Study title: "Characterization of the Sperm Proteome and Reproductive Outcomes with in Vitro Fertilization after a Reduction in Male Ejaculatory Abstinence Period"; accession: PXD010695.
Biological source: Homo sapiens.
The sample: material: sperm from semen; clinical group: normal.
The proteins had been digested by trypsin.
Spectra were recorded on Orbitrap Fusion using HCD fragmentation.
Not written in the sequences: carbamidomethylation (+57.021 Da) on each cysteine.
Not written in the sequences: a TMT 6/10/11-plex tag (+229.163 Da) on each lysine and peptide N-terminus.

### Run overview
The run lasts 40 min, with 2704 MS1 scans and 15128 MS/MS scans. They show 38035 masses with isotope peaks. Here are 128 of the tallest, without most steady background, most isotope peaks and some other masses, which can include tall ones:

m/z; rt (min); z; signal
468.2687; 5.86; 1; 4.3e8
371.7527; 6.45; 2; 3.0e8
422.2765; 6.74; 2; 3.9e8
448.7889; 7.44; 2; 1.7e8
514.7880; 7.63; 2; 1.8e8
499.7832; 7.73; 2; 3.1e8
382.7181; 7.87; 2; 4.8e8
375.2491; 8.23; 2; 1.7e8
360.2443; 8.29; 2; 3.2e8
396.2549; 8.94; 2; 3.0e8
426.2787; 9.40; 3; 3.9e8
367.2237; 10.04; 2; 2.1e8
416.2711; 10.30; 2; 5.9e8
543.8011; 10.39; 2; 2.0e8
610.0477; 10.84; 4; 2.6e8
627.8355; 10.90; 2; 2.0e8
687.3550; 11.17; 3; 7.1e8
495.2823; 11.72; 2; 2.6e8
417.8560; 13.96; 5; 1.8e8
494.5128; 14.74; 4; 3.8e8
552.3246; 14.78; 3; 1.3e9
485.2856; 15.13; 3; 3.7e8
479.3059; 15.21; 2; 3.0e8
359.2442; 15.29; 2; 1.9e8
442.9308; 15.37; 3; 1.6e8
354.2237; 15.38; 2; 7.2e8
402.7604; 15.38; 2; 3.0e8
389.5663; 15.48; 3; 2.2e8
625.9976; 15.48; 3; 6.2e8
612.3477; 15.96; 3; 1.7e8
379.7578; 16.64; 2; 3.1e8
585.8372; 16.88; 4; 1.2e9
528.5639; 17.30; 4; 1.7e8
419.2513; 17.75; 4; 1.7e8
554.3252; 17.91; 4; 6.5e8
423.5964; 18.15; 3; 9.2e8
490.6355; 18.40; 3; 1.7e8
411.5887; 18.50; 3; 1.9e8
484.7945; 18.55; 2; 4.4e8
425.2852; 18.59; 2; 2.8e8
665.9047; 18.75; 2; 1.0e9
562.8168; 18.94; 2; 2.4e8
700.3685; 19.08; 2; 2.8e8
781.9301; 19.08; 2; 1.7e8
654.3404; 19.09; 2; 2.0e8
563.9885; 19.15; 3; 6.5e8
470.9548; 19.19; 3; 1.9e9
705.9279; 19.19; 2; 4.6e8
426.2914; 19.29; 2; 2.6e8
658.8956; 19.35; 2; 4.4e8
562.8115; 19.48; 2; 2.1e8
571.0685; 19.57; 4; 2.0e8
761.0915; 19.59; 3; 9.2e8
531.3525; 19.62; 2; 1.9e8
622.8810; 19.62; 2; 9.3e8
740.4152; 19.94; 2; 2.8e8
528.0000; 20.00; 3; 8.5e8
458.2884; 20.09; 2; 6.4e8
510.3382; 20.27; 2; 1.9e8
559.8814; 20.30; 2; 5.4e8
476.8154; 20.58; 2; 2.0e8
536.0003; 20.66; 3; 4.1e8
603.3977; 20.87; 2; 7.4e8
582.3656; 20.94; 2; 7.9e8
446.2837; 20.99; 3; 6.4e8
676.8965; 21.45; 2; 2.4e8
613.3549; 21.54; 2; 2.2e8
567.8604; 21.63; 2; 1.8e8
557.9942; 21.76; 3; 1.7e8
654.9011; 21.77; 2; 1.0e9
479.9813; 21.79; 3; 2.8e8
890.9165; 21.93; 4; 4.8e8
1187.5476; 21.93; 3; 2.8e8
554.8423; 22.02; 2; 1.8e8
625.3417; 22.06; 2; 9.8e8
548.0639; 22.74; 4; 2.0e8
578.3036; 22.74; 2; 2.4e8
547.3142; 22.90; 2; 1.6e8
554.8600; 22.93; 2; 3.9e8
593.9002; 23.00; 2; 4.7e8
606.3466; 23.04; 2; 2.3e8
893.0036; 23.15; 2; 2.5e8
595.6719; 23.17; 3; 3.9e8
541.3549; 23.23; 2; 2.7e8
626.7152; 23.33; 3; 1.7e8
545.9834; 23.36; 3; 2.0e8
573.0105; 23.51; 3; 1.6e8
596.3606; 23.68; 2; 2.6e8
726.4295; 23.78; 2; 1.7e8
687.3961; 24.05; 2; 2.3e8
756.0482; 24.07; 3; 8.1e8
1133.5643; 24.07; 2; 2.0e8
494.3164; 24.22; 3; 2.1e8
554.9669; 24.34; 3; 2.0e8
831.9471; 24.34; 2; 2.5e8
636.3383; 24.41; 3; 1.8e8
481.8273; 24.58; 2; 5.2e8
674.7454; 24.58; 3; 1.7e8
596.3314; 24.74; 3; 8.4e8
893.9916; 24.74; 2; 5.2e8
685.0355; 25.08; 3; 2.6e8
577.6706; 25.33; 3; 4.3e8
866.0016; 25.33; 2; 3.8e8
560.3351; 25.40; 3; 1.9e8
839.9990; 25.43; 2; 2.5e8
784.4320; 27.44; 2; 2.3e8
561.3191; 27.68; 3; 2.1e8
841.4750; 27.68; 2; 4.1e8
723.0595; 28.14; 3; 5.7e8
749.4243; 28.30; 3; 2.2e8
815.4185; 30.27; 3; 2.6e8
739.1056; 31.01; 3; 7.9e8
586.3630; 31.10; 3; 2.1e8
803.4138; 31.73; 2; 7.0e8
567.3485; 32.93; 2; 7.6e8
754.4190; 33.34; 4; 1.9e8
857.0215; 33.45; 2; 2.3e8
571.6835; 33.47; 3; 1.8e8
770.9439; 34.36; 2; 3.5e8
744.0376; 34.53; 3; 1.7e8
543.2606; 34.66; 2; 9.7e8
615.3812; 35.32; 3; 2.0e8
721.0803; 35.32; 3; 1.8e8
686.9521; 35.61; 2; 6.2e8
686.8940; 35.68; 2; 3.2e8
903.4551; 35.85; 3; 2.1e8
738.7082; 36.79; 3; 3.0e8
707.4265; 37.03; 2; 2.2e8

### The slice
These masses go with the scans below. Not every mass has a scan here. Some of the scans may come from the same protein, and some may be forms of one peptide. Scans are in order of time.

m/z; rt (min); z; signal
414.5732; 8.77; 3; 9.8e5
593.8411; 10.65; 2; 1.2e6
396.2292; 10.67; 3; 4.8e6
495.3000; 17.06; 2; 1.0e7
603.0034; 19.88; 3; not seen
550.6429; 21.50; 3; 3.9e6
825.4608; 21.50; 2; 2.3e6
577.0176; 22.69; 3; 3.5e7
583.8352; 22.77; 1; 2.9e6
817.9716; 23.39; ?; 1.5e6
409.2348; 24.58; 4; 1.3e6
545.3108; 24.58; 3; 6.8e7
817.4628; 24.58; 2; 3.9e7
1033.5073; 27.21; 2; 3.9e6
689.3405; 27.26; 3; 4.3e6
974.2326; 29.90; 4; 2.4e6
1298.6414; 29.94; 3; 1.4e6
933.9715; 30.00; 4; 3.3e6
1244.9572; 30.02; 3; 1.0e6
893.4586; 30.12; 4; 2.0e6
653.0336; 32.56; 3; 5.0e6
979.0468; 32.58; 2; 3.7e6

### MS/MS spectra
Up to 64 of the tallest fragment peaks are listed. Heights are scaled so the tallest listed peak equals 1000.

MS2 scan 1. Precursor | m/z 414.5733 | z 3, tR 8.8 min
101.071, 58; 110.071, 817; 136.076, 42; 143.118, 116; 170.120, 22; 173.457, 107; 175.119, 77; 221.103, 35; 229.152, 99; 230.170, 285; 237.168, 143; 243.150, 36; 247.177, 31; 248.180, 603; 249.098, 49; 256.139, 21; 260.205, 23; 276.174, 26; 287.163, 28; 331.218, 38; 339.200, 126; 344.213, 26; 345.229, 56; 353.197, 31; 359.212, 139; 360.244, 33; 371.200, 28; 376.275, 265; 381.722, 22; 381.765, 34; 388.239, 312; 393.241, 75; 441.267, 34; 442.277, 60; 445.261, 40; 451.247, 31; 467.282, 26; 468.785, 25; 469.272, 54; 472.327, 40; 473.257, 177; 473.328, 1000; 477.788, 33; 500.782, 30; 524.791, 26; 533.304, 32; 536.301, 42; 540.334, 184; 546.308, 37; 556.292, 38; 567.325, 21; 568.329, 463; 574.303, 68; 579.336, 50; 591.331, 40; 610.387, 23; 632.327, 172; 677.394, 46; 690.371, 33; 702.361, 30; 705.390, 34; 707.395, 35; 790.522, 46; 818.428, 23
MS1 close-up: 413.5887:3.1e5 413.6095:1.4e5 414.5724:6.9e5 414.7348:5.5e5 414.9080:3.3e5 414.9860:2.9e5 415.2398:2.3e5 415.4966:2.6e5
Peak assignments:
  110.07 imm H
  230.17 whole tag
  237.17 y(2)^2
  360.24 a(2)
  376.28 y(1)
  388.24 b(2)
  393.24 parent-CH4SO^3
  467.28 b(3)-H2O
  473.33 y(2)
  568.33 b(4)-CH4SO
  610.39 y(3)
  632.33 b(4)
  705.39 b(5)-CH4SO
Shortlist:
- GTPM[Oxidation]HPK [0.95]
Source protein: Membrane metallo-endopeptidase-like 1 (MMEL1, Q495T6)

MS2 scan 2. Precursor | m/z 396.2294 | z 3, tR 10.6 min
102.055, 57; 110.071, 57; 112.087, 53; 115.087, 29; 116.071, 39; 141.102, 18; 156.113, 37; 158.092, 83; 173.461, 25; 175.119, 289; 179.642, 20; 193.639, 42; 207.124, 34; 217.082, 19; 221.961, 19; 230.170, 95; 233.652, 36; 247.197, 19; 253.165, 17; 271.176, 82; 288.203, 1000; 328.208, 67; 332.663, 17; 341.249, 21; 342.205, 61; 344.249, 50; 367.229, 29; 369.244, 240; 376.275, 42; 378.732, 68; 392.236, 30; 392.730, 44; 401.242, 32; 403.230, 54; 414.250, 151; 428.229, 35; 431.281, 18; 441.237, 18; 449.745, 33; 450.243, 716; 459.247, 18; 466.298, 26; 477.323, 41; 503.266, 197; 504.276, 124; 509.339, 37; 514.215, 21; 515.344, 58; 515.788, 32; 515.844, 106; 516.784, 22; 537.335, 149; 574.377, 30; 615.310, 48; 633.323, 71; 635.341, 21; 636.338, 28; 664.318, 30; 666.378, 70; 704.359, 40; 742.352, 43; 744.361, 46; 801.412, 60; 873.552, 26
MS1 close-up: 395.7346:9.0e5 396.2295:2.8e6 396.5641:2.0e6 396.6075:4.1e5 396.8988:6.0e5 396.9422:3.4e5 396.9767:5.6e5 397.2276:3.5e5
Peak assignments:
  102.06 imm E
  112.09 imm R-NH3
  158.09 y(1)-NH3
  175.12 y(1)
  193.64 b(1)^2
  217.08 internal TN[Deamidated]
  230.17 whole tag
  233.65 b(2)-NH3^2
  271.18 y(2)-NH3
  288.20 y(2)
  342.21 b(4)^2
  392.73 b(5)^2
  403.23 y(3)
  441.24 b(6)-H2O^2
  450.24 b(6)^2
  466.30 b(2)-NH3
  504.28 y(4)
  514.22 internal PAETN[Deamidated]
  537.34 b(3)-NH3
  615.31 y(5)-H2O
  633.32 y(5)
  666.38 b(4)-NH3
  704.36 y(6)
  801.41 y(7)
Shortlist:
- RPAETN[Deamidated]LR [0.99]
Source protein: Glutamine synthetase (GLUL, P15104)

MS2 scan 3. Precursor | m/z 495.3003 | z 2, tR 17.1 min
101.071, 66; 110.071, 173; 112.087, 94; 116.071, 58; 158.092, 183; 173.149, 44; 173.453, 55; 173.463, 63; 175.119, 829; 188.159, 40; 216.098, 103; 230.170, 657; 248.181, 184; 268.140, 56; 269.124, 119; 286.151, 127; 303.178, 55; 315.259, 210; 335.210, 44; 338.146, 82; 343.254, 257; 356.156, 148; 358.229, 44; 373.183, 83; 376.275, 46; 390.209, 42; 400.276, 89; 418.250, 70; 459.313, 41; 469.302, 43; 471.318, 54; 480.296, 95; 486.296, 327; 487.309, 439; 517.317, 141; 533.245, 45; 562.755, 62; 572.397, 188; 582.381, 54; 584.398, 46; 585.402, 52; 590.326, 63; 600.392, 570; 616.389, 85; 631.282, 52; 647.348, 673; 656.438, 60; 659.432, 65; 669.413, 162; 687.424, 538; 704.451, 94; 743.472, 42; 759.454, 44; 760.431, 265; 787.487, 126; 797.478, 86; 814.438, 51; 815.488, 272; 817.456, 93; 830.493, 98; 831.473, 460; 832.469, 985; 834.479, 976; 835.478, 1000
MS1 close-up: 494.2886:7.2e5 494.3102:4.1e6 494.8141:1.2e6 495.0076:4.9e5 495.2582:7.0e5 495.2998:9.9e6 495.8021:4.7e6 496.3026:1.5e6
Peak assignments:
  101.07 imm Q
  112.09 imm R-NH3
  158.09 y(1)-NH3
  175.12 y(1)
  216.10 internal SQ
  230.17 whole tag
  286.15 y(2)-NH3
  303.18 y(2)
  315.26 a(1)
  343.25 b(1)
  373.18 y(3)-NH3
  390.21 y(3)
  400.28 b(2)
  459.31 a(3)
  469.30 b(3)-H2O
  486.30 parent-H2O^2
  487.31 b(3)
  572.40 a(4)
  582.38 b(4)-H2O
  590.33 y(5)
  600.39 b(4)
  647.35 y(6)
  659.43 a(5)
  669.41 b(5)-H2O
  687.42 b(5)
  787.49 a(6)
  797.48 b(6)-H2O
  815.49 b(6)
Shortlist:
- IGSLSQR [0.99]
Source protein: Membrane metallo-endopeptidase-like 1 (MMEL1, Q495T6)

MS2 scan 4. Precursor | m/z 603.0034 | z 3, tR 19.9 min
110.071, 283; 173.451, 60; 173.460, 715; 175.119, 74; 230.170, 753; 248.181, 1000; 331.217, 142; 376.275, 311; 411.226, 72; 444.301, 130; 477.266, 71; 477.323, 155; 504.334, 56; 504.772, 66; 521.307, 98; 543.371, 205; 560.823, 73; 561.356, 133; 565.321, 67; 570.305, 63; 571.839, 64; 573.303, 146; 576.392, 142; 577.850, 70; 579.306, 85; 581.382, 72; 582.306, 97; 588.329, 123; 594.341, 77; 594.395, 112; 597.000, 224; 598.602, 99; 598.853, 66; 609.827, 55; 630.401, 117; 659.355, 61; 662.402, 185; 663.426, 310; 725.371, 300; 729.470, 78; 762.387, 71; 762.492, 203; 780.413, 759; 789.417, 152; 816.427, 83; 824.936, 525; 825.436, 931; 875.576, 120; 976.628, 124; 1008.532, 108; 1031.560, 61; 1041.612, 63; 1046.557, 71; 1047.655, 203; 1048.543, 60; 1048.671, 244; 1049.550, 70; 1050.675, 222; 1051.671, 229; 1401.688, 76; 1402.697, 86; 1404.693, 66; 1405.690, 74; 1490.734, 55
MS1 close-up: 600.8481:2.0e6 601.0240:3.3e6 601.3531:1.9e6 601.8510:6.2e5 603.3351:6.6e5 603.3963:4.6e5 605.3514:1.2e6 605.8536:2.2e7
Peak assignments: no assignments
Shortlist: no peptide assigned
A peptide near this m/z would explain some peaks: TLVSVTK [z=2] - y(1) 376.28, b(2) 444.30, y(2) 477.32, b(3) 543.37, y(3) 576.39, b(4) 630.40, y(4) 663.43, b(5) 729.47, y(5) 762.49, y(6) 875.58

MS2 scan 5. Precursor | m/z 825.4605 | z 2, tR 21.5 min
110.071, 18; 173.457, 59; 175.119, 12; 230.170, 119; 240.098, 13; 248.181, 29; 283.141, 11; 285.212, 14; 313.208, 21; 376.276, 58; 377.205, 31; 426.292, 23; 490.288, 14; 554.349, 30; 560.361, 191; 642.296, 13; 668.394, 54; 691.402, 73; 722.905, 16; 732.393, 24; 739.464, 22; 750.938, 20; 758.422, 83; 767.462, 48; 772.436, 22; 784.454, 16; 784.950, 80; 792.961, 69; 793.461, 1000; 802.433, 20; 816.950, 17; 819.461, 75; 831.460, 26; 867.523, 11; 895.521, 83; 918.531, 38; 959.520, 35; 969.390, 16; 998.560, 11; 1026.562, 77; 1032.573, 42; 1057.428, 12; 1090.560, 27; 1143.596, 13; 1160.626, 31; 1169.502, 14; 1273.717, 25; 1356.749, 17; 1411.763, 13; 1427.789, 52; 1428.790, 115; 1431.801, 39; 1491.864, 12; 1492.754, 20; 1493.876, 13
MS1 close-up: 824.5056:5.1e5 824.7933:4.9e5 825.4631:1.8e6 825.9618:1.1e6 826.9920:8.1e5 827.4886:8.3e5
Peak assignments:
  230.17 whole tag
  376.28 y(1)
  377.21 b(1)
  426.29 b(2)-CH4SO
  490.29 b(2)
  554.35 b(3)-CH4SO
  560.36 y(3)
  668.39 b(4)-CH4SO
  691.40 y(4)
  732.39 b(4)
  767.46 b(5)-CH4SO
  793.46 parent-CH4SO^2
  802.43 y(5)-NH3
  816.95 parent-NH3^2
  819.46 y(5)
  831.46 b(5)
  895.52 b(6)-CH4SO
  918.53 y(6)
  959.52 b(6)
  1026.56 b(7)-CH4SO
  1032.57 y(7)
  1090.56 b(7)
  1143.60 y(8)-NH3
  1160.63 y(8)
  1273.72 y(9)
Shortlist:
- M[Oxidation]LQNVQMPSK [0.99]
Source protein: Dipeptidyl peptidase 4 (DPP4, P27487)

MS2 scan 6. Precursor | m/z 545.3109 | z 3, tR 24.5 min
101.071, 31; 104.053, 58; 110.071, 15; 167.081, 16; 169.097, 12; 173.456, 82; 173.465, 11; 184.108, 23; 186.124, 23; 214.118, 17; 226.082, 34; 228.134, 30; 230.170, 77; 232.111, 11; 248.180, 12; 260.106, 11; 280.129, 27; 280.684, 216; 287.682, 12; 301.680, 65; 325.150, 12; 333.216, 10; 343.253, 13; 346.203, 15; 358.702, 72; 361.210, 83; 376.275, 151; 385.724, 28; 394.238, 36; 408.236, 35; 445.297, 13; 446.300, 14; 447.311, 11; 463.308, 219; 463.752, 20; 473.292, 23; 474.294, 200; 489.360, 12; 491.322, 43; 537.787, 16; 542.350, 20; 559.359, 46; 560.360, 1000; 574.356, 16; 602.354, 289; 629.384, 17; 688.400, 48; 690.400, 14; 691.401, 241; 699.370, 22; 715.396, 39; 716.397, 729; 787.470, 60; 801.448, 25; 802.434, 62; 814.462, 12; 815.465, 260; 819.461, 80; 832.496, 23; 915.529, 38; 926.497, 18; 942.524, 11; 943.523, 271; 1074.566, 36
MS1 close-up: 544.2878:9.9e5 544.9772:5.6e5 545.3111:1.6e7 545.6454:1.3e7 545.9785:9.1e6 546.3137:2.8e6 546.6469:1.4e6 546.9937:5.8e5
Relative to scan 5, the neutral mass is about 16.00 Da lighter. Shared peaks include scan 5's y(1), y(3), y(4) and y(5). Shifted by that mass: scan 5's b(1) to 361.21, b(2) to 474.29, b(4) to 716.40, b(5) to 815.47, b(6) to 943.52.
Peak assignments:
  101.07 imm Q
  104.05 imm M
  186.12 internal NV-CO
  214.12 internal NV
  228.13 internal VQ
  230.17 whole tag
  232.11 internal QM-CO
  260.11 internal QM
  280.68 y(3)^2
  333.22 a(1)
  346.20 y(4)^2
  361.21 b(1)
  376.28 y(1)
  445.30 y(2)-H2O
  446.30 a(2)
  463.31 y(2)
  474.29 b(2)
  542.35 y(3)-H2O
  560.36 y(3)
  574.36 a(3)
  602.35 b(3)
  688.40 a(4)
  691.40 y(4)
  699.37 b(4)-NH3
  716.40 b(4)
  787.47 a(5)
  801.45 y(5)-H2O
  802.43 y(5)-NH3
  815.47 b(5)
  819.46 y(5)
  915.53 a(6)
  926.50 b(6)-NH3
  943.52 b(6)
  1074.57 b(7)
Shortlist:
- MLQNVQMPSK [0.99]
Source protein: Dipeptidyl peptidase 4 (DPP4, P27487)

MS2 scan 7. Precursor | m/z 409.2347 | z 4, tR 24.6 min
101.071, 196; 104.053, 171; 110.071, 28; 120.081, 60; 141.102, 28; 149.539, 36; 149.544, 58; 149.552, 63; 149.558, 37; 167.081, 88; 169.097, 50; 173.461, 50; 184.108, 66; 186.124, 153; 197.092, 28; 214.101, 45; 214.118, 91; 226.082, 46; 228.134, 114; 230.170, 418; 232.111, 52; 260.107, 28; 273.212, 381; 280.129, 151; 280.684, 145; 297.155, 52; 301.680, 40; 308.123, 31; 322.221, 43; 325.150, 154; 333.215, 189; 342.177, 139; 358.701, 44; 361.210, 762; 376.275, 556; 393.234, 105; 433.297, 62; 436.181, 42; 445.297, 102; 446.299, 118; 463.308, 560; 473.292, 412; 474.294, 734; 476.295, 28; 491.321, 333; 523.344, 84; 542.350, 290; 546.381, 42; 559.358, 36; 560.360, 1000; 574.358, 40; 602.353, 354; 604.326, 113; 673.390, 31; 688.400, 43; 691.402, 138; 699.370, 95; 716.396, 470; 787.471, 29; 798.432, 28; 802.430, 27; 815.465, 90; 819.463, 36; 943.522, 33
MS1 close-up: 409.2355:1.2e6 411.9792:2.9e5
Same neutral mass as scan 6, at another charge and at about the same time. Recurring here: scan 6's b(5), b(6), y(1), y(2), y(3), y(3)^2, y(4) and y(5).
Peak assignments:
  101.07 imm Q
  104.05 imm M
  186.12 internal NV-CO
  214.12 internal NV
  228.13 internal VQ
  230.17 whole tag
  232.11 internal QM-CO
  260.11 internal QM
  280.68 y(3)^2
  333.22 a(1)
  342.18 internal QNV
  361.21 b(1)
  376.28 y(1)
  445.30 y(2)-H2O
  446.30 a(2)
  463.31 y(2)
  474.29 b(2)
  542.35 y(3)-H2O
  560.36 y(3)
  574.36 a(3)
  602.35 b(3)
  673.39 y(4)-H2O
  688.40 a(4)
  691.40 y(4)
  699.37 b(4)-NH3
  716.40 b(4)
  787.47 a(5)
  798.43 b(5)-NH3
  802.43 y(5)-NH3
  815.47 b(5)
  819.46 y(5)
  943.52 b(6)
Shortlist:
- MLQNVQMPSK [0.99]
Source protein: Dipeptidyl peptidase 4 (DPP4, P27487)

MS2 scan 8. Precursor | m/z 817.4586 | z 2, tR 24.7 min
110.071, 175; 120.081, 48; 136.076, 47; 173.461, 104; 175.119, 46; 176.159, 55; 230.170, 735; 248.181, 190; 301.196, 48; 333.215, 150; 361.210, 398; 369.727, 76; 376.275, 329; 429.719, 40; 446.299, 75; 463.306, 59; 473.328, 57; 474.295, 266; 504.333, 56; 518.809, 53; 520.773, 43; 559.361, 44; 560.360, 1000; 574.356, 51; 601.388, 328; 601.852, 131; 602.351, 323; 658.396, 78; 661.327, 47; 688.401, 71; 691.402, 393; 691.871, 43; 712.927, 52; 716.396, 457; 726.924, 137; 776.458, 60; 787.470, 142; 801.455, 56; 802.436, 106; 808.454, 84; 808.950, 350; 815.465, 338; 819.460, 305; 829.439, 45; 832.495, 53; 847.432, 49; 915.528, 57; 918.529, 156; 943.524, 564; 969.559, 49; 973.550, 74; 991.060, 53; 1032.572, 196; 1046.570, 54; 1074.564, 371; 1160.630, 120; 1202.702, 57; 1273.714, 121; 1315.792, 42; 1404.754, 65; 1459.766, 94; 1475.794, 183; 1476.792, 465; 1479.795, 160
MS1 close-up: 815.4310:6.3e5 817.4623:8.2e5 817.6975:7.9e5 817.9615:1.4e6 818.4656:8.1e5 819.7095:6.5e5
Same neutral mass as scan 7, at another charge and at about the same time. Recurring here: that scan's b(4), b(5), b(6), y(1), y(2), y(3), y(4) and y(5).
Peak assignments:
  230.17 whole tag
  333.22 a(1)
  361.21 b(1)
  376.28 y(1)
  446.30 a(2)
  463.31 y(2)
  474.30 b(2)
  560.36 y(3)
  574.36 a(3)
  602.35 b(3)
  688.40 a(4)
  691.40 y(4)
  716.40 b(4)
  787.47 a(5)
  801.46 y(5)-H2O
  802.44 y(5)-NH3
  808.45 parent-H2O^2
  808.95 parent-NH3^2
  815.47 b(5)
  819.46 y(5)
  915.53 a(6)
  918.53 y(6)
  943.52 b(6)
  1032.57 y(7)
  1046.57 a(7)
  1074.56 b(7)
  1160.63 y(8)
  1273.71 y(9)
Shortlist:
- MLQNVQMPSK [0.90]
Source protein: Dipeptidyl peptidase 4 (DPP4, P27487)

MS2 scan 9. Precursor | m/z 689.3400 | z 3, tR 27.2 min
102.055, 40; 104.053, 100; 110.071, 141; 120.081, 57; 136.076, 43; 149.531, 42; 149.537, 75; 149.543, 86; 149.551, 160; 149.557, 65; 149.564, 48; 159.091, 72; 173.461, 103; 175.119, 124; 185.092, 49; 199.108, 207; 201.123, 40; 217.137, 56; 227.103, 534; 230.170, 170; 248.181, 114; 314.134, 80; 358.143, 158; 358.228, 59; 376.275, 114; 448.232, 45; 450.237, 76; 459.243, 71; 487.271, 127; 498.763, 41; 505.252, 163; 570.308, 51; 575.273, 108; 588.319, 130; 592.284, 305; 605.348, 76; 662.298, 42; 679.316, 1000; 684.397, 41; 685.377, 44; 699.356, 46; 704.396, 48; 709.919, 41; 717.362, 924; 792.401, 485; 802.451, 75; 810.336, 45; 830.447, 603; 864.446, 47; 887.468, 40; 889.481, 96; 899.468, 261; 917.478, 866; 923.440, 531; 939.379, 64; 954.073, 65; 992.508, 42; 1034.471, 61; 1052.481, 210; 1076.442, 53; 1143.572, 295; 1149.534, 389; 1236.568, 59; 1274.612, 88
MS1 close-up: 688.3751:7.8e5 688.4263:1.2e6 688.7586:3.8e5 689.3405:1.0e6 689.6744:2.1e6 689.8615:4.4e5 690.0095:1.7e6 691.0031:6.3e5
Peak assignments:
  102.06 imm E
  104.05 imm M
  159.09 imm W
  175.12 y(1)
  185.09 internal SP
  199.11 internal PE-CO
  201.12 internal LS
  227.10 internal PE
  230.17 whole tag
  314.13 internal SPE
  358.14 internal PEM
  358.23 b(1)
  448.23 y(3)
  487.27 b(2)
  505.25 y(4)
  570.31 b(3)-H2O
  575.27 y(10)^2
  588.32 b(3)
  592.28 y(5)
  679.32 y(6)
  699.36 b(4)-H2O
  717.36 b(4)
  792.40 y(7)
  802.45 a(5)
  830.45 b(5)
  889.48 a(6)
  899.47 b(6)-H2O
  917.48 b(6)
  923.44 y(8)
  1034.47 y(9)-H2O
  1052.48 y(9)
  1143.57 b(8)
  1149.53 y(10)
  1236.57 y(11)
  1274.61 b(9)
Shortlist:
- QETELSPEMISSGSWR [0.99]
Source protein: Phenylalanine--tRNA ligase alpha subunit (FARSA, Q9Y285)

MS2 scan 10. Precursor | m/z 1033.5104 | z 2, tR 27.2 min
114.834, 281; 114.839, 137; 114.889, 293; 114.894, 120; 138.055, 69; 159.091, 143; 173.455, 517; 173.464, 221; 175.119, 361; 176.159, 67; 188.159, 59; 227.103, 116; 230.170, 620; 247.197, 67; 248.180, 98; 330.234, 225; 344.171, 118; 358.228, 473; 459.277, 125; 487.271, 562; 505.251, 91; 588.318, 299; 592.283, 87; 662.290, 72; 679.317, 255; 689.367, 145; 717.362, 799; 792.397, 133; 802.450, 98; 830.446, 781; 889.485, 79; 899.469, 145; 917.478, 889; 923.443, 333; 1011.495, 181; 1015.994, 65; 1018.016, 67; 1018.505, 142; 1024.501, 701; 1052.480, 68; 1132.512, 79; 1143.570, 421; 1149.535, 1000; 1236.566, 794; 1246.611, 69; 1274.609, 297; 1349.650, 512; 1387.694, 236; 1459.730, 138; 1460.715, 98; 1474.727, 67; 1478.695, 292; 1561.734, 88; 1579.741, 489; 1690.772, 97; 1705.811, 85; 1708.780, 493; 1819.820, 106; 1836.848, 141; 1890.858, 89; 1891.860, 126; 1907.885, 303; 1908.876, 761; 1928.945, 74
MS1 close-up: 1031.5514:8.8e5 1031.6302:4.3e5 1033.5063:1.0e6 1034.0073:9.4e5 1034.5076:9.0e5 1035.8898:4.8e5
The same neutral mass as scan 9, at another charge and at about the same time. Shared peaks include scan 9's y(4), y(5), y(6), y(7), y(8), y(9), y(10) and y(11).
Peak assignments:
  159.09 imm W
  175.12 y(1)
  227.10 internal PE
  230.17 whole tag
  330.23 a(1)
  344.17 y(2)-NH3
  358.23 b(1)
  459.28 a(2)
  487.27 b(2)
  505.25 y(4)
  588.32 b(3)
  592.28 y(5)
  662.29 y(6)-NH3
  679.32 y(6)
  689.37 a(4)
  717.36 b(4)
  792.40 y(7)
  802.45 a(5)
  830.45 b(5)
  889.49 a(6)
  899.47 b(6)-H2O
  917.48 b(6)
  923.44 y(8)
  1024.50 parent-H2O^2
  1052.48 y(9)
  1132.51 y(10)-NH3
  1143.57 b(8)
  1149.54 y(10)
  1236.57 y(11)
  1246.61 a(9)
  1274.61 b(9)
  1349.65 y(12)
  1387.69 b(10)
  1474.73 b(11)
  1478.70 y(13)
  1579.74 y(14)
  1690.77 y(15)-H2O
  1705.81 b(14)
  1708.78 y(15)
Shortlist:
- QETELSPEMISSGSWR [0.99]
Source protein: Phenylalanine--tRNA ligase alpha subunit (FARSA, Q9Y285)

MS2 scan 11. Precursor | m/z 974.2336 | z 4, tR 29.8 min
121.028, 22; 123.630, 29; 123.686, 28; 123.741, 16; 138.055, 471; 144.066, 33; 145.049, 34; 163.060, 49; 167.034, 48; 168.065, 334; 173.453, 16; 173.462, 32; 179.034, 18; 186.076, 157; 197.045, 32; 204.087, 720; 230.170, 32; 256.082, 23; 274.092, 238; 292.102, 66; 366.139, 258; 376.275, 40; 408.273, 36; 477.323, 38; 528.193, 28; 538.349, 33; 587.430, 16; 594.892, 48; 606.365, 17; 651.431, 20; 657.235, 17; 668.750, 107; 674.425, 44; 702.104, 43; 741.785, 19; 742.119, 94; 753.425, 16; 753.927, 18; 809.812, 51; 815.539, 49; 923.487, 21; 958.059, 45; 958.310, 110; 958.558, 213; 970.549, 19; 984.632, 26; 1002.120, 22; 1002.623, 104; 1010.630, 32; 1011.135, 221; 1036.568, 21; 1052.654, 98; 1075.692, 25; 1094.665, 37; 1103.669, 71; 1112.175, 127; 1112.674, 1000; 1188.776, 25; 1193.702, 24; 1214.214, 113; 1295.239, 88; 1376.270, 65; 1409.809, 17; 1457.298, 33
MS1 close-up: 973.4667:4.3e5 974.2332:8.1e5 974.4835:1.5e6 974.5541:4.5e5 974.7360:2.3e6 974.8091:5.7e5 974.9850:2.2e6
Peak assignments:
  138.06 oxonium HexNAc fragment
  144.07 oxonium HexNAc fragment
  168.07 oxonium HexNAc-2H2O
  186.08 oxonium HexNAc-H2O
  204.09 oxonium HexNAc
  230.17 whole tag
  274.09 oxonium NeuAc-H2O
  292.10 oxonium NeuAc
  366.14 oxonium HexHexNAc
  376.28 y(1)
  408.27 b(3)^2
  477.32 y(2)
  528.19 oxonium Hex2HexNAc
  538.35 b(5)^2
  587.43 b(1)
  594.89 b(6)^2
  606.37 y(3)
  651.43 b(7)^2
  657.24 oxonium HexHexNAcNeuAc
  674.43 Y0^3
  742.12 Y1^3
  809.81 Y2^3
  815.54 b(3)
  1011.14 Y0^2
  1075.69 b(5)
  1112.67 Y1^2
  1188.78 b(6)
  1214.21 Y2^2
  1295.24 Y3^2
  1376.27 Y4^2
  1457.30 Y5^2
Shortlist:
- KLDFIILN[Glycan:HexNAc3Hex6NeuAc1]ETK [0.90]
Source protein: Dipeptidyl peptidase 4 (DPP4, P27487)

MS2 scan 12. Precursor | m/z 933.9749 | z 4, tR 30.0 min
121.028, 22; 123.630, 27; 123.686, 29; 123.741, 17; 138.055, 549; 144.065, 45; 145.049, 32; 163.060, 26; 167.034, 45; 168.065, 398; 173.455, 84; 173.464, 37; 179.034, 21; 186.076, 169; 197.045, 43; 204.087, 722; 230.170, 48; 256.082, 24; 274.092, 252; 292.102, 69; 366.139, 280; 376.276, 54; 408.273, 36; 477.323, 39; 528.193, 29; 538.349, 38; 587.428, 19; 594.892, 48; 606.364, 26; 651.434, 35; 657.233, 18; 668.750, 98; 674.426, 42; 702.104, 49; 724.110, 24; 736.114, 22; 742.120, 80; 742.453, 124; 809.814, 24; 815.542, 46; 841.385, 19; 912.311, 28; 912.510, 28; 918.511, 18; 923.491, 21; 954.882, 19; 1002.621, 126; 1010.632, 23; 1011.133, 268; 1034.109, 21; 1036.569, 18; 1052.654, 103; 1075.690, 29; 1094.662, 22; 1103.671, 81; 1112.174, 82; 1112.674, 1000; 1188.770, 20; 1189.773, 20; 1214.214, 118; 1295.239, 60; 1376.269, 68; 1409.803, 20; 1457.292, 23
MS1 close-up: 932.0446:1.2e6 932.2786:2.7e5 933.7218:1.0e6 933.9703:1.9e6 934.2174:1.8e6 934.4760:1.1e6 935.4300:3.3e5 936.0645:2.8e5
Peak assignments:
  138.06 oxonium HexNAc fragment
  144.07 oxonium HexNAc fragment
  168.07 oxonium HexNAc-2H2O
  186.08 oxonium HexNAc-H2O
  204.09 oxonium HexNAc
  230.17 whole tag
  274.09 oxonium NeuAc-H2O
  292.10 oxonium NeuAc
  366.14 oxonium HexHexNAc
  376.28 y(1)
  408.27 b(3)^2
  477.32 y(2)
  528.19 oxonium Hex2HexNAc
  538.35 b(5)^2
  587.43 b(1)
  594.89 b(6)^2
  606.36 y(3)
  651.43 b(7)^2
  657.23 oxonium HexHexNAcNeuAc
  674.43 Y0^3
  742.12 Y1^3
  742.45 Y1^3 iso1
  809.81 Y2^3
  815.54 b(3)
  1011.13 Y0^2
  1075.69 b(5)
  1112.67 Y1^2
  1188.77 b(6)
  1189.77 b(6) iso1
  1214.21 Y2^2
  1295.24 Y3^2
  1376.27 Y4^2
  1457.29 Y5^2
Shortlist:
- KLDFIILN[Glycan:HexNAc3Hex5NeuAc1]ETK with an M+1 precursor [0.90]
Source protein: Dipeptidyl peptidase 4 (DPP4, P27487)

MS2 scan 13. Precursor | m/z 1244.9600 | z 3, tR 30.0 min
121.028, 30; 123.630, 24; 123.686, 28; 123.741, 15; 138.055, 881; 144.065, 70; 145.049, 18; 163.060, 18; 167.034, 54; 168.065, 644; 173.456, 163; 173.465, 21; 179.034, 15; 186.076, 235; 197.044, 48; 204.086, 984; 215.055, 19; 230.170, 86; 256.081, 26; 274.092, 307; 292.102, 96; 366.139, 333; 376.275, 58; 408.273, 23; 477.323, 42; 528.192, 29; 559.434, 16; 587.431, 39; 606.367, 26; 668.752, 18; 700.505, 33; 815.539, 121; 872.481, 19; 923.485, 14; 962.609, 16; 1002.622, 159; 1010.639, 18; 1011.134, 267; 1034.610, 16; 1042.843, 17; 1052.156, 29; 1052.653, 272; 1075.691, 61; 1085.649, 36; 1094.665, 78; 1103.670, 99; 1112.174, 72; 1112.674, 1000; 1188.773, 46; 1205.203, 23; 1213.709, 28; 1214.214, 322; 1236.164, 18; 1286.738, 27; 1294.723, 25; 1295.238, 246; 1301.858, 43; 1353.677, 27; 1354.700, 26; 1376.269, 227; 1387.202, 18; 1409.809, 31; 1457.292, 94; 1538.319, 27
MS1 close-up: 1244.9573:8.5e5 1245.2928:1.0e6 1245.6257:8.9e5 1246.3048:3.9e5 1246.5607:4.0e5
Peak assignments:
  138.06 oxonium HexNAc fragment
  144.07 oxonium HexNAc fragment
  168.07 oxonium HexNAc-2H2O
  186.08 oxonium HexNAc-H2O
  204.09 oxonium HexNAc
  230.17 whole tag
  274.09 oxonium NeuAc-H2O
  292.10 oxonium NeuAc
  366.14 oxonium HexHexNAc
  376.28 y(1)
  408.27 b(3)^2
  477.32 y(2)
  528.19 oxonium Hex2HexNAc
  559.43 a(1)
  587.43 b(1)
  606.37 y(3)
  700.51 b(2)
  815.54 b(3)
  962.61 b(4)
  1011.13 Y0^2
  1075.69 b(5)
  1112.67 Y1^2
  1188.77 b(6)
  1214.21 Y2^2
  1295.24 Y3^2
  1301.86 b(7)
  1376.27 Y4^2
  1457.29 Y5^2
Shortlist:
- KLDFIILN[Glycan:HexNAc3Hex5NeuAc1]ETK with an M+1 precursor [0.90]
Source protein: Dipeptidyl peptidase 4 (DPP4, P27487)

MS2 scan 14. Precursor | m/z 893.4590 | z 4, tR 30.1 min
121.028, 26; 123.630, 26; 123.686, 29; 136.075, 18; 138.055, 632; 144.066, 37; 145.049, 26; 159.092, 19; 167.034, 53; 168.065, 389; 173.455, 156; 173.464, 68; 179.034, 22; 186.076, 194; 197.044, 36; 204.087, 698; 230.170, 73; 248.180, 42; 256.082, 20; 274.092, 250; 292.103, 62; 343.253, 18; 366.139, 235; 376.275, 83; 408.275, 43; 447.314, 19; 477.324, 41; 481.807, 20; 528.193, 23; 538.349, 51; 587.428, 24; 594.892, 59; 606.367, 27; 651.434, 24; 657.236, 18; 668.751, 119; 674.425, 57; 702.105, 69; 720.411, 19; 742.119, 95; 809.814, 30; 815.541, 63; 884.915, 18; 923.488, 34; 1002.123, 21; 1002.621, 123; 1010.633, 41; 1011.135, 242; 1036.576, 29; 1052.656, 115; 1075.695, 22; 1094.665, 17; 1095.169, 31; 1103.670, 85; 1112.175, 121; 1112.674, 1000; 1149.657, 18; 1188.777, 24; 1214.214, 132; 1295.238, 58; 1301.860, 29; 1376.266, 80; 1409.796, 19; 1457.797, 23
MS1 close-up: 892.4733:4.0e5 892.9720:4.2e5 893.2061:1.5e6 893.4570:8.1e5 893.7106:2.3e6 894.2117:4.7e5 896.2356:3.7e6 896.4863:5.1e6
Peak assignments:
  138.06 oxonium HexNAc fragment
  144.07 oxonium HexNAc fragment
  168.07 oxonium HexNAc-2H2O
  186.08 oxonium HexNAc-H2O
  204.09 oxonium HexNAc
  230.17 whole tag
  274.09 oxonium NeuAc-H2O
  292.10 oxonium NeuAc
  366.14 oxonium HexHexNAc
  376.28 y(1)
  408.28 b(3)^2
  477.32 y(2)
  481.81 b(4)^2
  528.19 oxonium Hex2HexNAc
  538.35 b(5)^2
  587.43 b(1)
  594.89 b(6)^2
  606.37 y(3)
  651.43 b(7)^2
  657.24 oxonium HexHexNAcNeuAc
  674.43 Y0^3
  720.41 y(4)
  742.12 Y1^3
  809.81 Y2^3
  815.54 b(3)
  1011.14 Y0^2
  1075.70 b(5)
  1112.67 Y1^2
  1188.78 b(6)
  1214.21 Y2^2
  1295.24 Y3^2
  1301.86 b(7)
  1376.27 Y4^2
Shortlist:
- KLDFIILN[Glycan:HexNAc3Hex4NeuAc1]ETK with an M+1 precursor [0.90]
Source protein: Dipeptidyl peptidase 4 (DPP4, P27487)

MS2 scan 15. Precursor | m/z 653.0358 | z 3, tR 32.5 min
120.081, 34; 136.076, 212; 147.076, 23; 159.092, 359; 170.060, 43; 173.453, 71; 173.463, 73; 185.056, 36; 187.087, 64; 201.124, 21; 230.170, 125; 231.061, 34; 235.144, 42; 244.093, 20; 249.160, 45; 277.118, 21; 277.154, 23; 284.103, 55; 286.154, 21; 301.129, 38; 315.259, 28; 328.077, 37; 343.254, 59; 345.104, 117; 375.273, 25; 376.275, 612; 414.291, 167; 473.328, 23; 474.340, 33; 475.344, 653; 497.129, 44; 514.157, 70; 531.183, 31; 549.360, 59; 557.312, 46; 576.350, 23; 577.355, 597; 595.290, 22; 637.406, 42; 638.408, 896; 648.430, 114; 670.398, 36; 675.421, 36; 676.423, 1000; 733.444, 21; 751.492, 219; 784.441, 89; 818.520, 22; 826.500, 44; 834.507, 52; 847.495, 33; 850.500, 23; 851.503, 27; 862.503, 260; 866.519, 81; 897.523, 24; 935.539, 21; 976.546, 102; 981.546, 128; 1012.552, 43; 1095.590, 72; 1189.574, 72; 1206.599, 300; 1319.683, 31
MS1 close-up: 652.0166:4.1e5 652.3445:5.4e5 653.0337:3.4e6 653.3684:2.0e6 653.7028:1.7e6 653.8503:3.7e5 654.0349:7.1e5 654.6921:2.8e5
Peak assignments:
  136.08 imm Y
  159.09 imm W
  230.17 whole tag
  231.06 internal N[Deamidated]D
  249.16 internal IY-CO
  277.15 internal IY
  286.15 internal VW
  301.13 internal WN
  315.26 a(1)
  343.25 b(1)
  345.10 internal NN[Deamidated]D
  376.28 y(1)
  414.29 b(2)
  475.34 y(2)
  531.18 internal WNN[Deamidated]D
  549.36 a(3)
  577.36 b(3)
  638.41 y(3)
  648.43 a(4)
  676.42 b(4)
  751.49 y(4)
  834.51 a(5)
  862.50 b(5)
  866.52 y(5)
  976.55 b(6)
  981.55 y(6)
  1095.59 y(7)
  1189.57 b(8)-NH3
  1206.60 b(8)
  1319.68 b(9)
Shortlist:
- LAYVWNN[Deamidated]DIYVK [0.99]
Source protein: Dipeptidyl peptidase 4 (DPP4, P27487)

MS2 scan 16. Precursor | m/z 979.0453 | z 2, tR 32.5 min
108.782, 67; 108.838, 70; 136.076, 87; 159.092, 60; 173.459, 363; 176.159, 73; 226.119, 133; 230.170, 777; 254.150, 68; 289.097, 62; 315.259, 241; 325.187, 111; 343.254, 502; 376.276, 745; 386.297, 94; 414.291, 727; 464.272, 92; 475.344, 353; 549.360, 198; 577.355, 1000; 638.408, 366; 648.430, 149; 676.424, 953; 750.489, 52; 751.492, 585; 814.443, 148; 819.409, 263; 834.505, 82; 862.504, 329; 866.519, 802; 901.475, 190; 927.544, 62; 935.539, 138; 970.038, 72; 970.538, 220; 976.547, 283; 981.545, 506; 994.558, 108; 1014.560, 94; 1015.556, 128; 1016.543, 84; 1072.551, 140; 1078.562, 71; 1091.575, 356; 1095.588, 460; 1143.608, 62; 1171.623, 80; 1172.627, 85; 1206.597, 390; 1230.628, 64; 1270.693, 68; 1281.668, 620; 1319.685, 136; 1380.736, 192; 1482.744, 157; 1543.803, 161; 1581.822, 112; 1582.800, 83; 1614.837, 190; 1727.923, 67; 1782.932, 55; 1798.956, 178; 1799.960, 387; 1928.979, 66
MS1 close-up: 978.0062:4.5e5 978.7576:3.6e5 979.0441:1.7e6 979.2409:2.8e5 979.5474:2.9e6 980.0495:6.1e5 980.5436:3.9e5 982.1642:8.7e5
Same neutral mass as scan 15, at another charge and at about the same time. Shared peaks include scan 15's b(9), y(1), y(2), y(3), y(4), y(5), y(6) and y(7).
Peak assignments:
  136.08 imm Y
  159.09 imm W
  230.17 whole tag
  315.26 a(1)
  343.25 b(1)
  376.28 y(1)
  386.30 a(2)
  414.29 b(2)
  475.34 y(2)
  549.36 a(3)
  577.36 b(3)
  638.41 y(3)
  648.43 a(4)
  676.42 b(4)
  751.49 y(4)
  834.51 a(5)
  862.50 b(5)
  866.52 y(5)
  970.04 parent-H2O^2
  970.54 parent-NH3^2
  976.55 b(6)
  981.55 y(6)
  1078.56 y(7)-NH3
  1091.58 b(7)
  1095.59 y(7)
  1206.60 b(8)
  1281.67 y(8)
  1319.69 b(9)
  1380.74 y(9)
  1482.74 b(10)
  1543.80 y(10)
  1581.82 b(11)
  1614.84 y(11)
Shortlist:
- LAYVWNN[Deamidated]DIYVK [0.99]
Source protein: Dipeptidyl peptidase 4 (DPP4, P27487)

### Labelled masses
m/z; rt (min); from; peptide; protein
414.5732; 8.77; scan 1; GTPM[Oxidation]HPK; MMEL1
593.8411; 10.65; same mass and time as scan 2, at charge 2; RPAETN[Deamidated]LR; GLUL
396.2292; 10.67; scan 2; RPAETN[Deamidated]LR; GLUL
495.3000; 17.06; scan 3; IGSLSQR; MMEL1
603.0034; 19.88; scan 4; no label; -
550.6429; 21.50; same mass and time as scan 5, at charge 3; M[Oxidation]LQNVQMPSK; DPP4
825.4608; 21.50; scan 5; M[Oxidation]LQNVQMPSK; DPP4
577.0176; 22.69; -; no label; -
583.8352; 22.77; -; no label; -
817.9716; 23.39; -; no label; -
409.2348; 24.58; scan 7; MLQNVQMPSK; DPP4
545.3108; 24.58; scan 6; MLQNVQMPSK; DPP4
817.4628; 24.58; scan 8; MLQNVQMPSK; DPP4
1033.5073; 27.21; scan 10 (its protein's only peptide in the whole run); QETELSPEMISSGSWR; FARSA (rests on one peptide)
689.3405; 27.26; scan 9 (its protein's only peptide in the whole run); QETELSPEMISSGSWR; FARSA (rests on one peptide)
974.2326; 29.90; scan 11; KLDFIILN[Glycan:HexNAc3Hex6NeuAc1]ETK; DPP4
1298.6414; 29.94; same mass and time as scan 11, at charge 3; KLDFIILN[Glycan:HexNAc3Hex6NeuAc1]ETK; DPP4
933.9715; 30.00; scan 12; KLDFIILN[Glycan:HexNAc3Hex5NeuAc1]ETK with an M+1 precursor; DPP4
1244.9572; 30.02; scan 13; KLDFIILN[Glycan:HexNAc3Hex5NeuAc1]ETK with an M+1 precursor; DPP4
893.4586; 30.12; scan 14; KLDFIILN[Glycan:HexNAc3Hex4NeuAc1]ETK with an M+1 precursor; DPP4
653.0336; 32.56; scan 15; LAYVWNN[Deamidated]DIYVK; DPP4
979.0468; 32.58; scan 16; LAYVWNN[Deamidated]DIYVK; DPP4

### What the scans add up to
- Scans 1 and 3: 2 peptides of Membrane metallo-endopeptidase-like 1 (MMEL1, Q495T6). These scans cover residues 408-414 and 767-773 of its 779 residues.
- Scans 5, 6, 7, 8, 11, 12, 13, 14, 15 and 16: 3 peptides of Dipeptidyl peptidase 4 (DPP4, P27487). These scans cover residues 164-175 and 503-523 of its 766 residues.